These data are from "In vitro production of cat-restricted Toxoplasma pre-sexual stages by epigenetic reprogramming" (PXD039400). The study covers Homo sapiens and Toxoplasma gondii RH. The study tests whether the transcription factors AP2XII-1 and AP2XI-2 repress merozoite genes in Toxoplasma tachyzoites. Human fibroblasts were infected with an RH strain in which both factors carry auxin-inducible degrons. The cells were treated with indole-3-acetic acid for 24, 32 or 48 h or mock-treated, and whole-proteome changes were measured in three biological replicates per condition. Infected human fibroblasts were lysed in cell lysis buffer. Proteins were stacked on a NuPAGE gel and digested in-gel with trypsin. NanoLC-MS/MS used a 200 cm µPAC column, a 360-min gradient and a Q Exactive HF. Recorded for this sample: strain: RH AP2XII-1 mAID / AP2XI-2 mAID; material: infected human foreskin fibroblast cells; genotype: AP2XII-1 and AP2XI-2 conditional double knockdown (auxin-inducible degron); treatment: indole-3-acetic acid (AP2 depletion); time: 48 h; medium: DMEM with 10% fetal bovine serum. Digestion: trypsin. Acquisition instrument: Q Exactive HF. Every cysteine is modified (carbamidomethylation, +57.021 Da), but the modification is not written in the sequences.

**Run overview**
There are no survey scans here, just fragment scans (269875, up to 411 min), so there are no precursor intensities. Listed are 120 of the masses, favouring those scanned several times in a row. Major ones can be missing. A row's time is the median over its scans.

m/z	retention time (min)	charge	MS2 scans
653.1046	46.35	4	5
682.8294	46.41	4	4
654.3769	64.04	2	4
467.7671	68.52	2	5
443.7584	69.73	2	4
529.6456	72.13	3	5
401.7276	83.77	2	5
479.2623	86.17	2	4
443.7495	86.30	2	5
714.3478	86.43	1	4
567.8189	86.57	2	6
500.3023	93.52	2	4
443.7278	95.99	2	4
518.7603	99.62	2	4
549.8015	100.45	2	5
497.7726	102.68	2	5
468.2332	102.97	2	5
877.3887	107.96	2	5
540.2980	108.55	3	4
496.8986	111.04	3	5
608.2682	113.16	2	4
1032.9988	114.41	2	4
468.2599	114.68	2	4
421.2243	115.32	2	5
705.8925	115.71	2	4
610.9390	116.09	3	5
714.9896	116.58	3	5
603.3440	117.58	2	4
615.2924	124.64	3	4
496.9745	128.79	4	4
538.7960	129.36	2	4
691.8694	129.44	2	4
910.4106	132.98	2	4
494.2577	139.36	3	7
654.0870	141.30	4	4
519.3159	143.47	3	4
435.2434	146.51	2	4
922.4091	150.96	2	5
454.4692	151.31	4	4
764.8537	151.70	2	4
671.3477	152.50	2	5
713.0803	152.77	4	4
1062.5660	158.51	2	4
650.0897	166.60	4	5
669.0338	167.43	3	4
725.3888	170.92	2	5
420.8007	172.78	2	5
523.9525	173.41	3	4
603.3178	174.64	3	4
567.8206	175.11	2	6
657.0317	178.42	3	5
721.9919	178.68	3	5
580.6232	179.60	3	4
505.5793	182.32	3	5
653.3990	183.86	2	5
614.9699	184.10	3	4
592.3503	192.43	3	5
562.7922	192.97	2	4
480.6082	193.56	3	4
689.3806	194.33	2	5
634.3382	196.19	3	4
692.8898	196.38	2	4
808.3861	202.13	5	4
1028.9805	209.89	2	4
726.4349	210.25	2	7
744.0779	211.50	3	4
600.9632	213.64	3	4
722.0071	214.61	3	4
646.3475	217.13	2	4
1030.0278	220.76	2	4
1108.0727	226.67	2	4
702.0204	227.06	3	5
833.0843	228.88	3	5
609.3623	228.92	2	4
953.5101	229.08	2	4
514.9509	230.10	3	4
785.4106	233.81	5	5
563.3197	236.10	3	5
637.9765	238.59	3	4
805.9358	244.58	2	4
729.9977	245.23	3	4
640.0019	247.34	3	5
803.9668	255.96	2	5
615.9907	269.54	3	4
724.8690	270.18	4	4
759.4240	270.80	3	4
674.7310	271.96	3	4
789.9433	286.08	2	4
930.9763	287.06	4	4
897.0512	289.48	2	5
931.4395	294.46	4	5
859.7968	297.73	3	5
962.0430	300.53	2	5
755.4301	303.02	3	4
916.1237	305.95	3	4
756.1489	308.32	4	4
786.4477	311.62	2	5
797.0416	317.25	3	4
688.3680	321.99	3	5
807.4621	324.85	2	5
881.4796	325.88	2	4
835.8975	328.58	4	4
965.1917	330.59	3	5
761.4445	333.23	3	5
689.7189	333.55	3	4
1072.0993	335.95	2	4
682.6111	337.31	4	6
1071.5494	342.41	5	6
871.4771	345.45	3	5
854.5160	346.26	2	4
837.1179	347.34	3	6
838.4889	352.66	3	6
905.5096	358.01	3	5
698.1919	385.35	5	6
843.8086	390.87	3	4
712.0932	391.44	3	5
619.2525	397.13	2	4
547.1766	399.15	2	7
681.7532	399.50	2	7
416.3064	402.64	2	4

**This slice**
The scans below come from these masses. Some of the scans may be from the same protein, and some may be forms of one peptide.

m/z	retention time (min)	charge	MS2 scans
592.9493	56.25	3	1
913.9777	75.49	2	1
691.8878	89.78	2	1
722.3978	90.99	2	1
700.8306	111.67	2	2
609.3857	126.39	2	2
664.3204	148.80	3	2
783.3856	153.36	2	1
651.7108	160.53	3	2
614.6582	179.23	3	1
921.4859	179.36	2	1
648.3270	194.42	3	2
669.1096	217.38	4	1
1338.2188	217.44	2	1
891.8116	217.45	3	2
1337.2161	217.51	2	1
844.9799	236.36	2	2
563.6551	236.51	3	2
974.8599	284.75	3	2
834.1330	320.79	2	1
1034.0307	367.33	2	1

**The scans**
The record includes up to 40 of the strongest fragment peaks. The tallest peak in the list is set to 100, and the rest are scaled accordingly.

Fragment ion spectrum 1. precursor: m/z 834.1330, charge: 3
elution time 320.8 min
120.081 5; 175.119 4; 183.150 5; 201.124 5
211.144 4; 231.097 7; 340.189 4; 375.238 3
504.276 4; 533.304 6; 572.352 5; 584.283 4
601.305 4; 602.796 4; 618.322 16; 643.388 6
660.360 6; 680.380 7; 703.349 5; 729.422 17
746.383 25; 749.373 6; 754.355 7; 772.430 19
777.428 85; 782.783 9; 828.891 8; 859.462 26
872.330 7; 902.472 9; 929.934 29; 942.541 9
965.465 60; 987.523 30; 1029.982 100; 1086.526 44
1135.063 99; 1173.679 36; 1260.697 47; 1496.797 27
Peak labels: 175.119 y1 +R, 375.238 y3 +SI, 533.304 y5 +SA, 680.380 y6 +F, 777.428 y7 +P, 1173.679 y11, 1260.697 y12 +S, 1496.797 y14 +HV, 231.097 b2 +TE, 859.462 y8-NH3, 746.383 b14-H2O(2+), 120.081 Imm-F
Potential peptides:
#1 TETPFLLSLHVSPSLVPFSASIR as its M+2 isotope - good
From: Transmembrane protein (TGRH88_074880, A0A7J6K351, Toxoplasma gondii)

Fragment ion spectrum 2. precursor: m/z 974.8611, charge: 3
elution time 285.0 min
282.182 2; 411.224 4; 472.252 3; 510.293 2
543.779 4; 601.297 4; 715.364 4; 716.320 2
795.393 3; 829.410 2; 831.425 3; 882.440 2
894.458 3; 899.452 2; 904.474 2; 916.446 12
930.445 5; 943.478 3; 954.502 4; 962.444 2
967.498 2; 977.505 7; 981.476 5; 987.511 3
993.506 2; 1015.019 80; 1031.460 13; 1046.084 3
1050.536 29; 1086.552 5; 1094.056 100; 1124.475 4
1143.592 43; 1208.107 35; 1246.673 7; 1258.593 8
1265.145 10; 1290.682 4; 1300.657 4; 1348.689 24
Peak labels: 930.445 y9, 1086.552 y10 +R, 543.779 y10(2+), 601.297 y11(2+) +D, 1015.019 y19(2+), 1050.536 y20(2+) +A, 1094.056 y21(2+) +S, 1143.592 y22(2+) +V, 1208.107 y23(2+) +E, 1348.689 y26(2+) +PAL, 282.182 internal-IPA, 411.224 internal-PALE, 510.293 internal-PALEV
Potential peptides:
#1 LIPALEVSAPVSFLVNADRPGSPSAVCR - good
From: Transmembrane protein (TGRH88_074880, A0A7J6K351, Toxoplasma gondii)

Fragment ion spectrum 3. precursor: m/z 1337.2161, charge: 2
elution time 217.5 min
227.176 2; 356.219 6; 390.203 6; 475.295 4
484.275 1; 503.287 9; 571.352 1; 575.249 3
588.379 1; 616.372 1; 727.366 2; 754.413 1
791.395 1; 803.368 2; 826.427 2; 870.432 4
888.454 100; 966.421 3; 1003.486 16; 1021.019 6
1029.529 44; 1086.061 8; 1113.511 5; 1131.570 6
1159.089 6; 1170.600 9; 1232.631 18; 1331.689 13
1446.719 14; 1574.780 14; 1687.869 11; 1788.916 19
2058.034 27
Peak labels: 791.395 y7, 888.454 y8 +P, 1003.486 y9 +D, 1131.570 y10 +K, 1232.631 y11 +T, 1331.689 y12 +V, 1446.719 y13 +D, 1574.780 y14 +Q, 1687.869 y15 +L, 1788.916 y16 +T, 2058.034 y19 +PTA, 1029.529 y19(2+), 1086.061 y20(2+) +L, 227.176 b2 +IL, 356.219 b3 +E, 503.287 b4 +F, 616.372 b5 +L, 870.432 y8-H2O, 1021.019 y19-NH3(2+), 475.295 a4, 588.379 a5, 390.203 internal-LEF, 484.275 internal-PTATL
Potential peptides:
#1 ILEFLPTATLQDVTKDPSTQNSVR - firm
From: SAG-related sequence protein SRS22I (TGRH88_031950, A0A7J6KA88, Toxoplasma gondii)

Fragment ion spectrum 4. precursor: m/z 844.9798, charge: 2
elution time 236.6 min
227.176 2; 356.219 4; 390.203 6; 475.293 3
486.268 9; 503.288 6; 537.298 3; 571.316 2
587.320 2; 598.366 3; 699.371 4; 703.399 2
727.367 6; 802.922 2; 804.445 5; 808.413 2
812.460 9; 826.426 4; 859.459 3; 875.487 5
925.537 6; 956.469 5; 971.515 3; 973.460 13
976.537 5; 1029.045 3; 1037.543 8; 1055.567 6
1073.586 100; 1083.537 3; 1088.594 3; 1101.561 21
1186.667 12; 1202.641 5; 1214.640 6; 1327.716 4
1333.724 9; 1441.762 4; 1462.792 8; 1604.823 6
Relative to scan 3, this peptide measures about 984.47 Da lighter. The peaks in common include that scan's b2, b3 and b4. Moved by the same mass, divided by the ion's charge: scan 3's y15 to 703.399 (y6 here), y16 to 804.445 (y7 here), y19 to 1073.586 (y10 here), y19(2+) to 537.298 (y10(2+) here).
Peak labels: 703.399 y6, 804.445 y7 +T, 875.487 y8 +A, 976.537 y9 +T, 1073.586 y10 +P, 537.298 y10(2+), 1186.667 y11 +L, 1333.724 y12 +F, 1462.792 y13 +E, 227.176 b2 +IL, 356.219 b3 +E, 503.288 b4 +F, 1055.567 y10-H2O, 598.366 b5-H2O, 475.293 a4, 390.203 internal-LEF
Potential peptides:
#1 ILEFLPTATLQDVTK - firm
From: SAG-related sequence protein SRS22I (TGRH88_031950, A0A7J6KA88, Toxoplasma gondii)

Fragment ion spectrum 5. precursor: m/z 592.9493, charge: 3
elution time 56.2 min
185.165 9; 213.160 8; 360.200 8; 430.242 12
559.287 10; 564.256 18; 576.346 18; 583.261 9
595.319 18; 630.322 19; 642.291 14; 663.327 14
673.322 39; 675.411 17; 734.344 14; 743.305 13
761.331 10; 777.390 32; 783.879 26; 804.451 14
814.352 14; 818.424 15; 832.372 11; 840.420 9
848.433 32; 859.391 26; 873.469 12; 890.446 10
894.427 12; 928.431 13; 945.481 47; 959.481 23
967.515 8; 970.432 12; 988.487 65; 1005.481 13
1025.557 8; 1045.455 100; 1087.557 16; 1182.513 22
Peak labels: 430.242 y4, 559.287 y5 +E, 630.322 y6 +A, 777.390 y7 +F, 848.433 y8 +A, 945.481 y9 +P, 761.331 b8, 832.372 b9 +A, 743.305 b8-H2O, 814.352 b9-H2O
Potential peptides:
#1 SHFSGSASAPAFAEGPTR - good
From: Transmembrane protein (TGRH88_074880, A0A7J6K351, Toxoplasma gondii)

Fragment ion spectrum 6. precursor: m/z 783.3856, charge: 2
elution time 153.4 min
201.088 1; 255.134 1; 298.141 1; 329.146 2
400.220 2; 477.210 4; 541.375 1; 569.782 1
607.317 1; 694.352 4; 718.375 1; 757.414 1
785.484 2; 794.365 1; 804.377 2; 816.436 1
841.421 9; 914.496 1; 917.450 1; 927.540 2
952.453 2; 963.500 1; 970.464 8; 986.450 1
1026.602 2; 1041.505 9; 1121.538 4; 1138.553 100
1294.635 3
Peak labels: 607.317 y4, 694.352 y5 +S, 841.421 y6 +F, 970.464 y7 +E, 1041.505 y8 +A, 1138.553 y9 +P, 569.782 y9(2+), 1294.635 y11 +GV, 201.088 b2 +AE, 329.146 b4 +AG, 477.210 y3-NH3, 952.453 y7-H2O, 298.141 internal-PAE
Potential peptides:
#1 AEAGVPAEFSIW(diox)TR - good
From: Filamin-A (FLNA, P21333, Homo sapiens)

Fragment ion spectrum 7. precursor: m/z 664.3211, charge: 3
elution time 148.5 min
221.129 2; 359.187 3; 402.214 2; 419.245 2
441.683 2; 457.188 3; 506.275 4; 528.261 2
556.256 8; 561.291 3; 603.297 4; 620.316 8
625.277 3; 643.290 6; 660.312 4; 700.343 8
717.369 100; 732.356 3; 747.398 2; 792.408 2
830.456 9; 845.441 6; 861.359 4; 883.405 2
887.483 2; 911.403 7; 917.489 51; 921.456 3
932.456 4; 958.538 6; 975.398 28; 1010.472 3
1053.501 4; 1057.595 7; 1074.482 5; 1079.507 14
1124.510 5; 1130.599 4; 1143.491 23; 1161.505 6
Peak labels: 419.245 y3 +PFR, 506.275 y4 +S, 620.316 y5 +N, 717.369 y6 +P, 359.187 y6(2+), 830.456 y7 +I, 917.489 y8 +S, 1130.599 y11 +GGV, 457.188 b4, 556.256 b5 +V, 643.290 b6 +S, 861.359 b7 +W(diox), 975.398 b9 +GG, 1161.505 b11 +VS, 402.214 y3-NH3, 603.297 y5-NH3, 700.343 y6-NH3, 625.277 b6-H2O, 911.403 b9-CH4SO, 1010.472 b10-CH4SO, 1143.491 b11-H2O, 528.261 a5
Potential peptides:
#1 HTAM(ox)VSW(diox)GGVSIPNSPFR - good
From: Filamin-A (FLNA, P21333, Homo sapiens)

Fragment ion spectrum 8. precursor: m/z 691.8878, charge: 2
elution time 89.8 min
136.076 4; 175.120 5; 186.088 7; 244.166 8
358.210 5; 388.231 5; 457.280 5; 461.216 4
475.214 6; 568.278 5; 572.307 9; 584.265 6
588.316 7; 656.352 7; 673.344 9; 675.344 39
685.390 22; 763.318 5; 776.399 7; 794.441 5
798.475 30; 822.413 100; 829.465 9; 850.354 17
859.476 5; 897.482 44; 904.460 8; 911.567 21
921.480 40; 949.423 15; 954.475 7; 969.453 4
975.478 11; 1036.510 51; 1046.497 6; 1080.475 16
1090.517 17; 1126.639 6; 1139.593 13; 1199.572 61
Peak labels: 244.166 y2 +PK, 1126.639 y11, 186.088 b2 +QG, 1139.593 b12
Potential peptides:
#1 QGAAATPTQSLLPK - tentative
From: Kinesin motor domain-containing protein (BN1205_108790, A0A0F7UZP0, Toxoplasma gondii), if the peptide is right

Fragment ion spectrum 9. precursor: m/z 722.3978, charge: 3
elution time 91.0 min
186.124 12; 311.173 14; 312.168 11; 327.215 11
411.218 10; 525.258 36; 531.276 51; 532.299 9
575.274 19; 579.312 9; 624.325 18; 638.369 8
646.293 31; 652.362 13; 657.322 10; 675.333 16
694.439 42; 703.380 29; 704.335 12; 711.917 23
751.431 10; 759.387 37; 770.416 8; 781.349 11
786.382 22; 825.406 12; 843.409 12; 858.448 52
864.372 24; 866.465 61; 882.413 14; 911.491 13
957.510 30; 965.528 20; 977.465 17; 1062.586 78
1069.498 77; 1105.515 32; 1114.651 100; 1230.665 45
Peak labels: nothing assigned
Potential peptides: no reliable match
Seems to contain ions of: NVPAPVDVYTIQK (2+, m/z 722.40): 311.173 b3, 652.362 y5, 751.431 y6, 866.465 y7, 965.528 y8, 1062.586 y9, 1230.665 y11

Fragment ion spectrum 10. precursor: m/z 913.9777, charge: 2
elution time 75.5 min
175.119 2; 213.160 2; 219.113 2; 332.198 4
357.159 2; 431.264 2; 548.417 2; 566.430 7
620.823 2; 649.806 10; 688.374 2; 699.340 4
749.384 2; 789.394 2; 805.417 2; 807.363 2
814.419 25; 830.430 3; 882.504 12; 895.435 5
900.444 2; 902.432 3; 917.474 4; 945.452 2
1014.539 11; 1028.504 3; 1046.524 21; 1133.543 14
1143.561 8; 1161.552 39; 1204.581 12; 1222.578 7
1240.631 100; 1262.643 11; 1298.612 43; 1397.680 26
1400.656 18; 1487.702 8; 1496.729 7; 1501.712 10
Peak labels: 175.119 y1 +R, 814.419 y8, 1014.539 y10 +VT, 1143.561 y11 +E, 1240.631 y12 +P, 620.823 y12(2+), 1400.656 y13 +C, 1501.712 y14 +T, 213.160 b2 +IV
Potential peptides:
#1 IVLTCPEVTPTAAGQNR - firm
From: Transmembrane protein (TGRH88_074880, A0A7J6K351, Toxoplasma gondii)
Probably mixed in: FALVVHDEQTSNQALR (2+, m/z 914.47): 219.113 b2, 332.198 b3, 431.264 b4, 688.374 y6, 1046.524 y9, 1161.552 y10, 1298.612 y11, 1397.680 y12

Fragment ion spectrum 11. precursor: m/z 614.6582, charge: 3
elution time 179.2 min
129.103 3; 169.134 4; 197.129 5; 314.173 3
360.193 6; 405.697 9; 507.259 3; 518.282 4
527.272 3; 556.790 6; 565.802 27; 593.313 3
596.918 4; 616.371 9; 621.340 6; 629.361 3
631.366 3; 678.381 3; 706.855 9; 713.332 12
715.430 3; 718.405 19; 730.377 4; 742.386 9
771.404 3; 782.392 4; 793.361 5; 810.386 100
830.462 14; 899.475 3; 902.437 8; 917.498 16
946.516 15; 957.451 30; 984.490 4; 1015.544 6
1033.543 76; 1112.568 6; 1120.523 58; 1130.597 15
Peak labels: 527.272 y4, 713.332 y6 +GE, 810.386 y7 +P, 405.697 y7(2+), 957.451 y8 +F, 1120.523 y9 +Y, 314.173 b3 +EAL, 793.361 y7-NH3, 169.134 internal-VP-CO, 197.129 internal-VP, 360.193 internal-PVY, 507.259 internal-PVYF
Potential peptides:
#1 EALIVPVYFPGESQHR - good
From: Transmembrane protein (TGRH88_074880, A0A7J6K351, Toxoplasma gondii)

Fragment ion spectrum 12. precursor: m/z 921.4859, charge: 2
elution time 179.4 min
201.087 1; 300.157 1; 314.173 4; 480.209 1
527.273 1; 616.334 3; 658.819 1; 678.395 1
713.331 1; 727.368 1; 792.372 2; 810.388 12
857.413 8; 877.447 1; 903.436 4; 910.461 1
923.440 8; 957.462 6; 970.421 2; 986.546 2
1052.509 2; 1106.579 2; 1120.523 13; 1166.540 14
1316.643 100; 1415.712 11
The same neutral mass as scan 11, in a different charge state and at about the same time. Shared peaks include that scan's b3, y4, y6, y7, y8 and y9.
Peak labels: 527.273 y4, 713.331 y6 +GE, 810.388 y7 +P, 957.462 y8 +F, 1120.523 y9 +Y, 1316.643 y11 +PV, 658.819 y11(2+), 1415.712 y12 +V, 201.087 b2 +EA, 314.173 b3 +L, 792.372 y7-H2O
Potential peptides:
#1 EALIVPVYFPGESQHR - firm
From: Transmembrane protein (TGRH88_074880, A0A7J6K351, Toxoplasma gondii)

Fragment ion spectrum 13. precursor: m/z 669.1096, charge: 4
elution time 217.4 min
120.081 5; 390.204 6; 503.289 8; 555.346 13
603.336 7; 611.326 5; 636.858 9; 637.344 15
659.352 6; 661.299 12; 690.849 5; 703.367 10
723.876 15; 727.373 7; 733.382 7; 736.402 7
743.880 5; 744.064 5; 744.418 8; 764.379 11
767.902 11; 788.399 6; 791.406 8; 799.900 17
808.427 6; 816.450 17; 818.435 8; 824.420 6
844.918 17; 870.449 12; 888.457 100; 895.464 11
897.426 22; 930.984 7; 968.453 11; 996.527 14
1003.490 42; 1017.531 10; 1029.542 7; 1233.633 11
Same neutral mass as scan 3, at another charge and at about the same time. Recurring here: scan 3's b4, y7, y8, y9 and y19(2+).
Peak labels: 603.336 y5, 791.406 y7 +ST, 888.457 y8 +P, 1003.490 y9 +D, 723.876 y13(2+), 1029.542 y19(2+), 503.289 b4, 870.449 y8-H2O, 390.204 internal-LEF, 120.081 Imm-F
Potential peptides:
#1 ILEFLPTATLQDVTKDPSTQNSVR - good
From: SAG-related sequence protein SRS22I (TGRH88_031950, A0A7J6KA88, Toxoplasma gondii)

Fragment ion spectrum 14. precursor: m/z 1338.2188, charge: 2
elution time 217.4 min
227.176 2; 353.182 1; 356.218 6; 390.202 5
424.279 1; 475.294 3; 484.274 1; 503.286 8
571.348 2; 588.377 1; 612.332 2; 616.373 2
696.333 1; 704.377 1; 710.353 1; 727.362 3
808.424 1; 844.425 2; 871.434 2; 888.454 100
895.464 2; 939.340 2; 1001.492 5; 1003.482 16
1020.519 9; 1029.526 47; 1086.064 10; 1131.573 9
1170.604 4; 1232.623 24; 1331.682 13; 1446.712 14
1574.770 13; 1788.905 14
Peak labels: 704.377 y6, 888.454 y8 +PS, 1003.482 y9 +D, 1131.573 y10 +K, 1232.623 y11 +T, 1331.682 y12 +V, 1446.712 y13 +D, 1574.770 y14 +Q, 844.425 y15(2+) +L, 1788.905 y16 +T, 1029.526 y19(2+) +PTA, 1086.064 y20(2+) +L, 227.176 b2 +IL, 356.218 b3 +E, 503.286 b4 +F, 616.373 b5 +L, 871.434 y8-NH3, 1020.519 y19-H2O(2+), 475.294 a4, 588.377 a5, 390.202 internal-LEF, 484.274 internal-PTATL, 612.332 internal-PTATLQ
Potential peptides:
#1 ILEFLPTATLQDVTKDPSTQNSVR as its M+2 isotope - firm
From: SAG-related sequence protein SRS22I (TGRH88_031950, A0A7J6KA88, Toxoplasma gondii)

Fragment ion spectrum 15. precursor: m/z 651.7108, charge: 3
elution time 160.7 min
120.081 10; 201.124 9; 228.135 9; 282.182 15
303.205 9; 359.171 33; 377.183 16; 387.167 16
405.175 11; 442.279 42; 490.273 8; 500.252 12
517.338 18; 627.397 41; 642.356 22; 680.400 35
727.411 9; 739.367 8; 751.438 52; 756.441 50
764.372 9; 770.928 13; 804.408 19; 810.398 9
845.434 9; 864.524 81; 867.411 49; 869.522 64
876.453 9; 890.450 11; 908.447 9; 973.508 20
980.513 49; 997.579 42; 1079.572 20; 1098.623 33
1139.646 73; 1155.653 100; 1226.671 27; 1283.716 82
Peak labels: 442.279 y4, 627.397 y6 +GK, 756.441 y7 +E, 869.522 y8 +L, 997.579 y9 +Q, 1098.623 y10 +T, 1155.653 y11 +G, 1226.671 y12 +A, 1283.716 y13 +G, 642.356 y13(2+), 727.411 y15(2+) +GL, 770.928 y16(2+) +S, 201.124 b2 +LS, 282.182 b3-H2O, 228.135 internal-GLG
Potential peptides:
#1 LSVLSGLGAGTQLEGKPLGR - firm
From: Transmembrane protein (TGRH88_074880, A0A7J6K351, Toxoplasma gondii)

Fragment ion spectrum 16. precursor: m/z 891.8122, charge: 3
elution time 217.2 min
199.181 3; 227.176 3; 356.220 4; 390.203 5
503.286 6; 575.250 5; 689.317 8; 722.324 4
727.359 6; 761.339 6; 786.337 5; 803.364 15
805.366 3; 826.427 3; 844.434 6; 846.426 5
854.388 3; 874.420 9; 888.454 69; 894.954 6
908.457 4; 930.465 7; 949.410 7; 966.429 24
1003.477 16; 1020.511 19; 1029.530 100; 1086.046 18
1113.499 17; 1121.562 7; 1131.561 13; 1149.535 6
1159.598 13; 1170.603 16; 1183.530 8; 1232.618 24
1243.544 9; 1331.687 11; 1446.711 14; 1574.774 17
Same neutral mass as scan 3, in a different charge state and at about the same time. The peaks in common include that scan's y8, y9, y10, y11, y12, y13, y14 and y19(2+).
Peak labels: 888.454 y8, 1003.477 y9 +D, 1131.561 y10 +K, 1232.618 y11 +T, 1331.687 y12 +V, 1446.711 y13 +D, 1574.774 y14 +Q, 844.434 y15(2+) +L, 894.954 y16(2+) +T, 930.465 y17(2+) +A, 1029.530 y19(2+) +PT, 1159.598 y21(2+) +FL, 227.176 b2 +IL, 356.220 b3 +E, 503.286 b4 +F, 1020.511 y19-H2O(2+), 199.181 a2, 390.203 internal-LEF
Potential peptides:
#1 ILEFLPTATLQDVTKDPSTQNSVR - firm
From: SAG-related sequence protein SRS22I (TGRH88_031950, A0A7J6KA88, Toxoplasma gondii)

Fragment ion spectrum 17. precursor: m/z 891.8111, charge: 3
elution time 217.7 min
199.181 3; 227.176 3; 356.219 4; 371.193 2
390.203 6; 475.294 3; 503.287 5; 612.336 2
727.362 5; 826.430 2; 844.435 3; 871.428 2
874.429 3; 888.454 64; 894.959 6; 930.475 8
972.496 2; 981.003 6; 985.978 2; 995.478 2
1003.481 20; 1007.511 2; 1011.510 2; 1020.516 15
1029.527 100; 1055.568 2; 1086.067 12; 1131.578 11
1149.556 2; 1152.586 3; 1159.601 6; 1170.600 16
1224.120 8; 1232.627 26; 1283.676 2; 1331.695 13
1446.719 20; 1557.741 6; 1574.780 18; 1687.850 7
The same neutral mass as scan 13, in a different charge state and at about the same time. Shared peaks include scan 13's b4, y8, y9 and y19(2+).
Peak labels: 888.454 y8, 1003.481 y9 +D, 1131.578 y10 +K, 1232.627 y11 +T, 1331.695 y12 +V, 1446.719 y13 +D, 1574.780 y14 +Q, 1687.850 y15 +L, 844.435 y15(2+), 894.959 y16(2+) +T, 930.475 y17(2+) +A, 981.003 y18(2+) +T, 1029.527 y19(2+) +P, 1086.067 y20(2+) +L, 1159.601 y21(2+) +F, 1224.120 y22(2+) +E, 227.176 b2 +IL, 356.219 b3 +E, 503.287 b4 +F, 871.428 y8-NH3, 1557.741 y14-NH3, 972.496 y18-NH3(2+), 1020.516 y19-H2O(2+), 199.181 a2, 475.294 a4, 371.193 internal-PTAT, 390.203 internal-LEF, 612.336 internal-PTATLQ
Potential peptides:
#1 ILEFLPTATLQDVTKDPSTQNSVR - firm
From: SAG-related sequence protein SRS22I (TGRH88_031950, A0A7J6KA88, Toxoplasma gondii)

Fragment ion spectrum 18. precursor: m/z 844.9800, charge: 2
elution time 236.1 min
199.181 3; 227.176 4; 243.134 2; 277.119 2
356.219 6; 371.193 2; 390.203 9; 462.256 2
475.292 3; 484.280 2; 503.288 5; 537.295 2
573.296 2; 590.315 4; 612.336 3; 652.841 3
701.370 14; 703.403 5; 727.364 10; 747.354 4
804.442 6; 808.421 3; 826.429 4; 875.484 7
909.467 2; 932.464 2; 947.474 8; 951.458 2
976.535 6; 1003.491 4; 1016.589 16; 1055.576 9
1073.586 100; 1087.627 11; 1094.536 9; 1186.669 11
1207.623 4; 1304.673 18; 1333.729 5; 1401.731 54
The same precursor as scan 4 and at about the same time. The peaks in common include that scan's y6, y7, y8, y9, y10, y10(2+), y11 and y12.
Peak labels: 462.256 y4, 590.315 y5 +Q, 703.403 y6 +L, 804.442 y7 +T, 875.484 y8 +A, 976.535 y9 +T, 1073.586 y10 +P, 537.295 y10(2+), 1186.669 y11 +L, 1333.729 y12 +F, 227.176 b2 +IL, 356.219 b3 +E, 503.288 b4 +F, 1055.576 y10-H2O, 199.181 a2, 475.292 a4, 243.134 internal-LE, 277.119 internal-EF, 371.193 internal-PTAT, 390.203 internal-LEF, 484.280 internal-PTATL, 612.336 internal-PTATLQ
Potential peptides:
#1 ILEFLPTATLQDVTK - firm
From: SAG-related sequence protein SRS22I (TGRH88_031950, A0A7J6KA88, Toxoplasma gondii)
Probably mixed in: QYASLTGTQALPPLFSLGYHQSR (3+, m/z 845.77): 747.354 y6, 947.474 y8, 1094.536 y9, 1207.623 y10, 1304.673 y11, 1401.731 y12

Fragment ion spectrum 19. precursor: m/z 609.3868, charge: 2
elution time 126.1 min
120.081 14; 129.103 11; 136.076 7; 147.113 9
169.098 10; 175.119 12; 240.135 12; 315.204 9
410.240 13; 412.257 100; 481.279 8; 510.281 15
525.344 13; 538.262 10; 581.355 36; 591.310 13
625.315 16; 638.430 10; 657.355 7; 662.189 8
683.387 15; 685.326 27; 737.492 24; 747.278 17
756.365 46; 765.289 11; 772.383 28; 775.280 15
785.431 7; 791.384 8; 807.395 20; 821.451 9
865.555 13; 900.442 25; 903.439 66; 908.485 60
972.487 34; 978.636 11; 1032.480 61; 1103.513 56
Peak labels: 147.113 y1 +K, 315.204 y3 +PA, 412.257 y4 +P, 525.344 y5 +L, 638.430 y6 +I, 737.492 y7 +V, 865.555 y8 +Q, 978.636 y9 +L, 169.098 b2 +AP, 240.135 b3 +A, 481.279 b5 +LQ, 129.103 y1-H2O, 410.240 internal-PALQ
Potential peptides:
#1 APALQVILPPAK - firm
From: Transmembrane protein (TGRH88_074880, A0A7J6K351, Toxoplasma gondii)
Probably mixed in: IAEFAFEYAR (2+, m/z 608.81): 175.119 y1, 538.262 y4, 756.365 y6, 903.439 y7, 1032.480 y8, 1103.513 y9

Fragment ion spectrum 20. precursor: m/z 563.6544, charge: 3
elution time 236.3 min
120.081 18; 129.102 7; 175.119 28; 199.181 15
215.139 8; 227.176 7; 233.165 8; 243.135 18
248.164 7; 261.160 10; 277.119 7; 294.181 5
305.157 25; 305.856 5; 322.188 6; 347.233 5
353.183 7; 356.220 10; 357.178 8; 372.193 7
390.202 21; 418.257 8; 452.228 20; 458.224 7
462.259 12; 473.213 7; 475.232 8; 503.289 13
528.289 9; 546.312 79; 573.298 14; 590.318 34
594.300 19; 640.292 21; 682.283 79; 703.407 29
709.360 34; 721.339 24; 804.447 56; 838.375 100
Same neutral mass as scan 4, at another charge and at about the same time. The peaks in common include scan 4's b2, b3, b4, y6 and y7.
Peak labels: 248.164 y2 +TK, 347.233 y3 +V, 462.259 y4 +D, 590.318 y5 +Q, 703.407 y6 +L, 804.447 y7 +T, 227.176 b2 +IL, 356.220 b3 +E, 503.289 b4 +F, 129.102 y1-H2O, 573.298 y5-NH3, 528.289 y10-H2O(2+), 199.181 a2, 357.178 internal-LQD, 372.193 internal-LEF-H2O, 390.202 internal-LEF, 458.224 internal-TLQD, 120.081 Imm-F
Potential peptides:
#1 ILEFLPTATLQDVTK - firm
From: SAG-related sequence protein SRS22I (TGRH88_031950, A0A7J6KA88, Toxoplasma gondii)

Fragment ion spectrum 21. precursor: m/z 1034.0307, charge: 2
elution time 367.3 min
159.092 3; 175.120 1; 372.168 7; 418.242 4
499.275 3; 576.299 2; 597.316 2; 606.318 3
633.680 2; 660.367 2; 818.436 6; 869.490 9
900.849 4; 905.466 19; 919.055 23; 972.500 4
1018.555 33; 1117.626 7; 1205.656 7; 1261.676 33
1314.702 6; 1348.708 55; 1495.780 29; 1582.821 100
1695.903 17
Peak labels: 175.120 y1 +R, 418.242 y4 +AAT, 660.367 y6 +LE, 818.436 y8 +SA, 905.466 y9 +S, 1018.555 y10 +L, 1117.626 y11 +V, 1261.676 y13 +GS, 1348.708 y14 +S, 1495.780 y15 +F, 1582.821 y16 +S, 1695.903 y17 +I, 372.168 b3 +ANW, 159.092 Imm-W
Potential peptides:
#1 ANWISFSGSVLSSALEAATR - firm
From: Transmembrane protein (TGRH88_074880, A0A7J6K351, Toxoplasma gondii)

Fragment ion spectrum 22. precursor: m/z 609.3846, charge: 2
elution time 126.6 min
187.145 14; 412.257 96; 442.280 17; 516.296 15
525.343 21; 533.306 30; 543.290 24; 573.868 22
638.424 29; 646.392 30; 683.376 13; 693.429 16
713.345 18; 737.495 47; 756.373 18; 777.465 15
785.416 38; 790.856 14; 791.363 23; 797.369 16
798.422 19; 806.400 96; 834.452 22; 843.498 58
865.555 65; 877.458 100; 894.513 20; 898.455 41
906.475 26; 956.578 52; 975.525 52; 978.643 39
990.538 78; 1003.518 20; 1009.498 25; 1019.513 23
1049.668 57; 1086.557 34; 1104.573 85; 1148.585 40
The same precursor as scan 19. Recurring here: that scan's y4, y5, y6, y7, y8 and y9.
Peak labels: 412.257 y4, 525.343 y5 +L, 638.424 y6 +I, 737.495 y7 +V, 865.555 y8 +Q, 978.643 y9 +L, 1049.668 y10 +A, 573.868 y11(2+) +P, 693.429 b7
Potential peptides:
#1 APALQVILPPAK - firm
From: Transmembrane protein (TGRH88_074880, A0A7J6K351, Toxoplasma gondii)
Probably mixed in: EVLACLSASLR (2+, m/z 609.83): 533.306 y5, 646.392 y6, 877.458 y8, 990.538 y9

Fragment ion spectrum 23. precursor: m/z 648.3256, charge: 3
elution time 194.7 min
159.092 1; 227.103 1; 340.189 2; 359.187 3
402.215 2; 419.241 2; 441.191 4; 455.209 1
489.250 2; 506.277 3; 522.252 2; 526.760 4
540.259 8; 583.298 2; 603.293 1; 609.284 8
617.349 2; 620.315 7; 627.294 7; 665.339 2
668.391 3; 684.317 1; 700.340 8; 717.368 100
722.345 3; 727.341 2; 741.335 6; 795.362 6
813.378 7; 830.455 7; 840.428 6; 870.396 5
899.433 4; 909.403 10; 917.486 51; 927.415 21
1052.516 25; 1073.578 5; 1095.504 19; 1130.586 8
Against scan 7, the neutral mass is about 47.99 Da lighter. Shared peaks include scan 7's y3, y4, y5, y6, y6(2+), y7, y8 and y11. Shifted by that mass: that scan's b7 to 813.378, b9 to 927.415.
Peak labels: 419.241 y3 +PFR, 506.277 y4 +S, 620.315 y5 +N, 717.368 y6 +P, 359.187 y6(2+), 830.455 y7 +I, 917.486 y8 +S, 1073.578 y10 +GV, 1130.586 y11 +G, 441.191 b4, 540.259 b5 +V, 627.294 b6 +S, 813.378 b7 +W, 870.396 b8 +G, 927.415 b9 +G, 402.215 y3-NH3, 489.250 y4-NH3, 603.293 y5-NH3, 700.340 y6-NH3, 522.252 b5-H2O, 609.284 b6-H2O, 795.362 b7-H2O, 909.403 b9-H2O, 455.209 b9-H2O(2+), 1095.504 b11-H2O, 159.092 Imm-W
Potential peptides:
#1 HTAMVSWGGVSIPNSPFR - firm
From: Filamin-A (FLNA, P21333, Homo sapiens)

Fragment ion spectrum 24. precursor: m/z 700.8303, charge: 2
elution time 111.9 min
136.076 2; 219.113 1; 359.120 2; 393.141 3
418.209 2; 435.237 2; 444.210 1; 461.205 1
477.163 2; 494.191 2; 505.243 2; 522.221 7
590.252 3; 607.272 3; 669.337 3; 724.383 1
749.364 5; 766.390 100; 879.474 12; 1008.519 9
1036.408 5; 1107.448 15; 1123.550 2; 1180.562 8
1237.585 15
Peak labels: 435.237 y3 +PYR, 669.337 y5 +FS, 766.390 y6 +P, 879.474 y7 +I, 1008.519 y8 +E, 1123.550 y9 +D, 1180.562 y10 +G, 1237.585 y11 +G, 393.141 b4, 418.209 y3-NH3, 505.243 y4-NH3, 749.364 y6-NH3, 359.120 internal-GGDE, 136.076 Imm-Y
Potential peptides:
#1 YGGDEIPFSPYR - firm
From: Filamin-A (FLNA, P21333, Homo sapiens)

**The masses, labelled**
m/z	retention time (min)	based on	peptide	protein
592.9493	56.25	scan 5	SHFSGSASAPAFAEGPTR	Transmembrane protein (A0A7J6K351)
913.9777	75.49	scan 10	IVLTCPEVTPTAAGQNR	Transmembrane protein (A0A7J6K351)
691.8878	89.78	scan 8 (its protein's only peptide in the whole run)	QGAAATPTQSLLPK (only a guess)	Kinesin motor domain-containing protein (A0A0F7UZP0), if the peptide is right (rests on one peptide)
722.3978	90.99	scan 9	no label	-
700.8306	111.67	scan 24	YGGDEIPFSPYR	FLNA
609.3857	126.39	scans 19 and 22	APALQVILPPAK	Transmembrane protein (A0A7J6K351)
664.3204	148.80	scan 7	HTAM(ox)VSW(diox)GGVSIPNSPFR	FLNA
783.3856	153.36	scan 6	AEAGVPAEFSIW(diox)TR	FLNA
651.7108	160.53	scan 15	LSVLSGLGAGTQLEGKPLGR	Transmembrane protein (A0A7J6K351)
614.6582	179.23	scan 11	EALIVPVYFPGESQHR	Transmembrane protein (A0A7J6K351)
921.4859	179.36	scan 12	EALIVPVYFPGESQHR	Transmembrane protein (A0A7J6K351)
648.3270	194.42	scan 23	HTAMVSWGGVSIPNSPFR	FLNA
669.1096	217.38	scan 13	ILEFLPTATLQDVTKDPSTQNSVR	SAG-related sequence protein SRS22I (A0A7J6KA88)
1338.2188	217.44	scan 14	ILEFLPTATLQDVTKDPSTQNSVR as its M+2 isotope	SAG-related sequence protein SRS22I (A0A7J6KA88)
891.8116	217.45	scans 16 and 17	ILEFLPTATLQDVTKDPSTQNSVR	SAG-related sequence protein SRS22I (A0A7J6KA88)
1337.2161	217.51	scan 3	ILEFLPTATLQDVTKDPSTQNSVR	SAG-related sequence protein SRS22I (A0A7J6KA88)
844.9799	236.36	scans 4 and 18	ILEFLPTATLQDVTK	SAG-related sequence protein SRS22I (A0A7J6KA88)
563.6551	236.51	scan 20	ILEFLPTATLQDVTK	SAG-related sequence protein SRS22I (A0A7J6KA88)
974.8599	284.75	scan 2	LIPALEVSAPVSFLVNADRPGSPSAVCR	Transmembrane protein (A0A7J6K351)
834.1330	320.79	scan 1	TETPFLLSLHVSPSLVPFSASIR as its M+2 isotope	Transmembrane protein (A0A7J6K351)
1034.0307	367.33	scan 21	ANWISFSGSVLSSALEAATR	Transmembrane protein (A0A7J6K351)

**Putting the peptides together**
- Scans 1, 2, 5, 10, 11, 12, 15, 19, 21 and 22: 8 peptides of Transmembrane protein (TGRH88_074880, A0A7J6K351, Toxoplasma gondii). These scans cover residues 46-65, 84-101, 105-124, 161-211, 244-260, 267-278 and 282-297 of its 372 residues.
- Scans 3, 4, 13, 14, 16, 17, 18 and 20: 2 peptides of SAG-related sequence protein SRS22I (TGRH88_031950, A0A7J6KA88, Toxoplasma gondii). These scans cover residues 140-163 of its 237 residues.
- Scans 6, 7, 23 and 24: 3 peptides of Filamin-A (FLNA, P21333, Homo sapiens). These scans cover residues 743-760, 1622-1633 and 2251-2264 of its 2647 residues.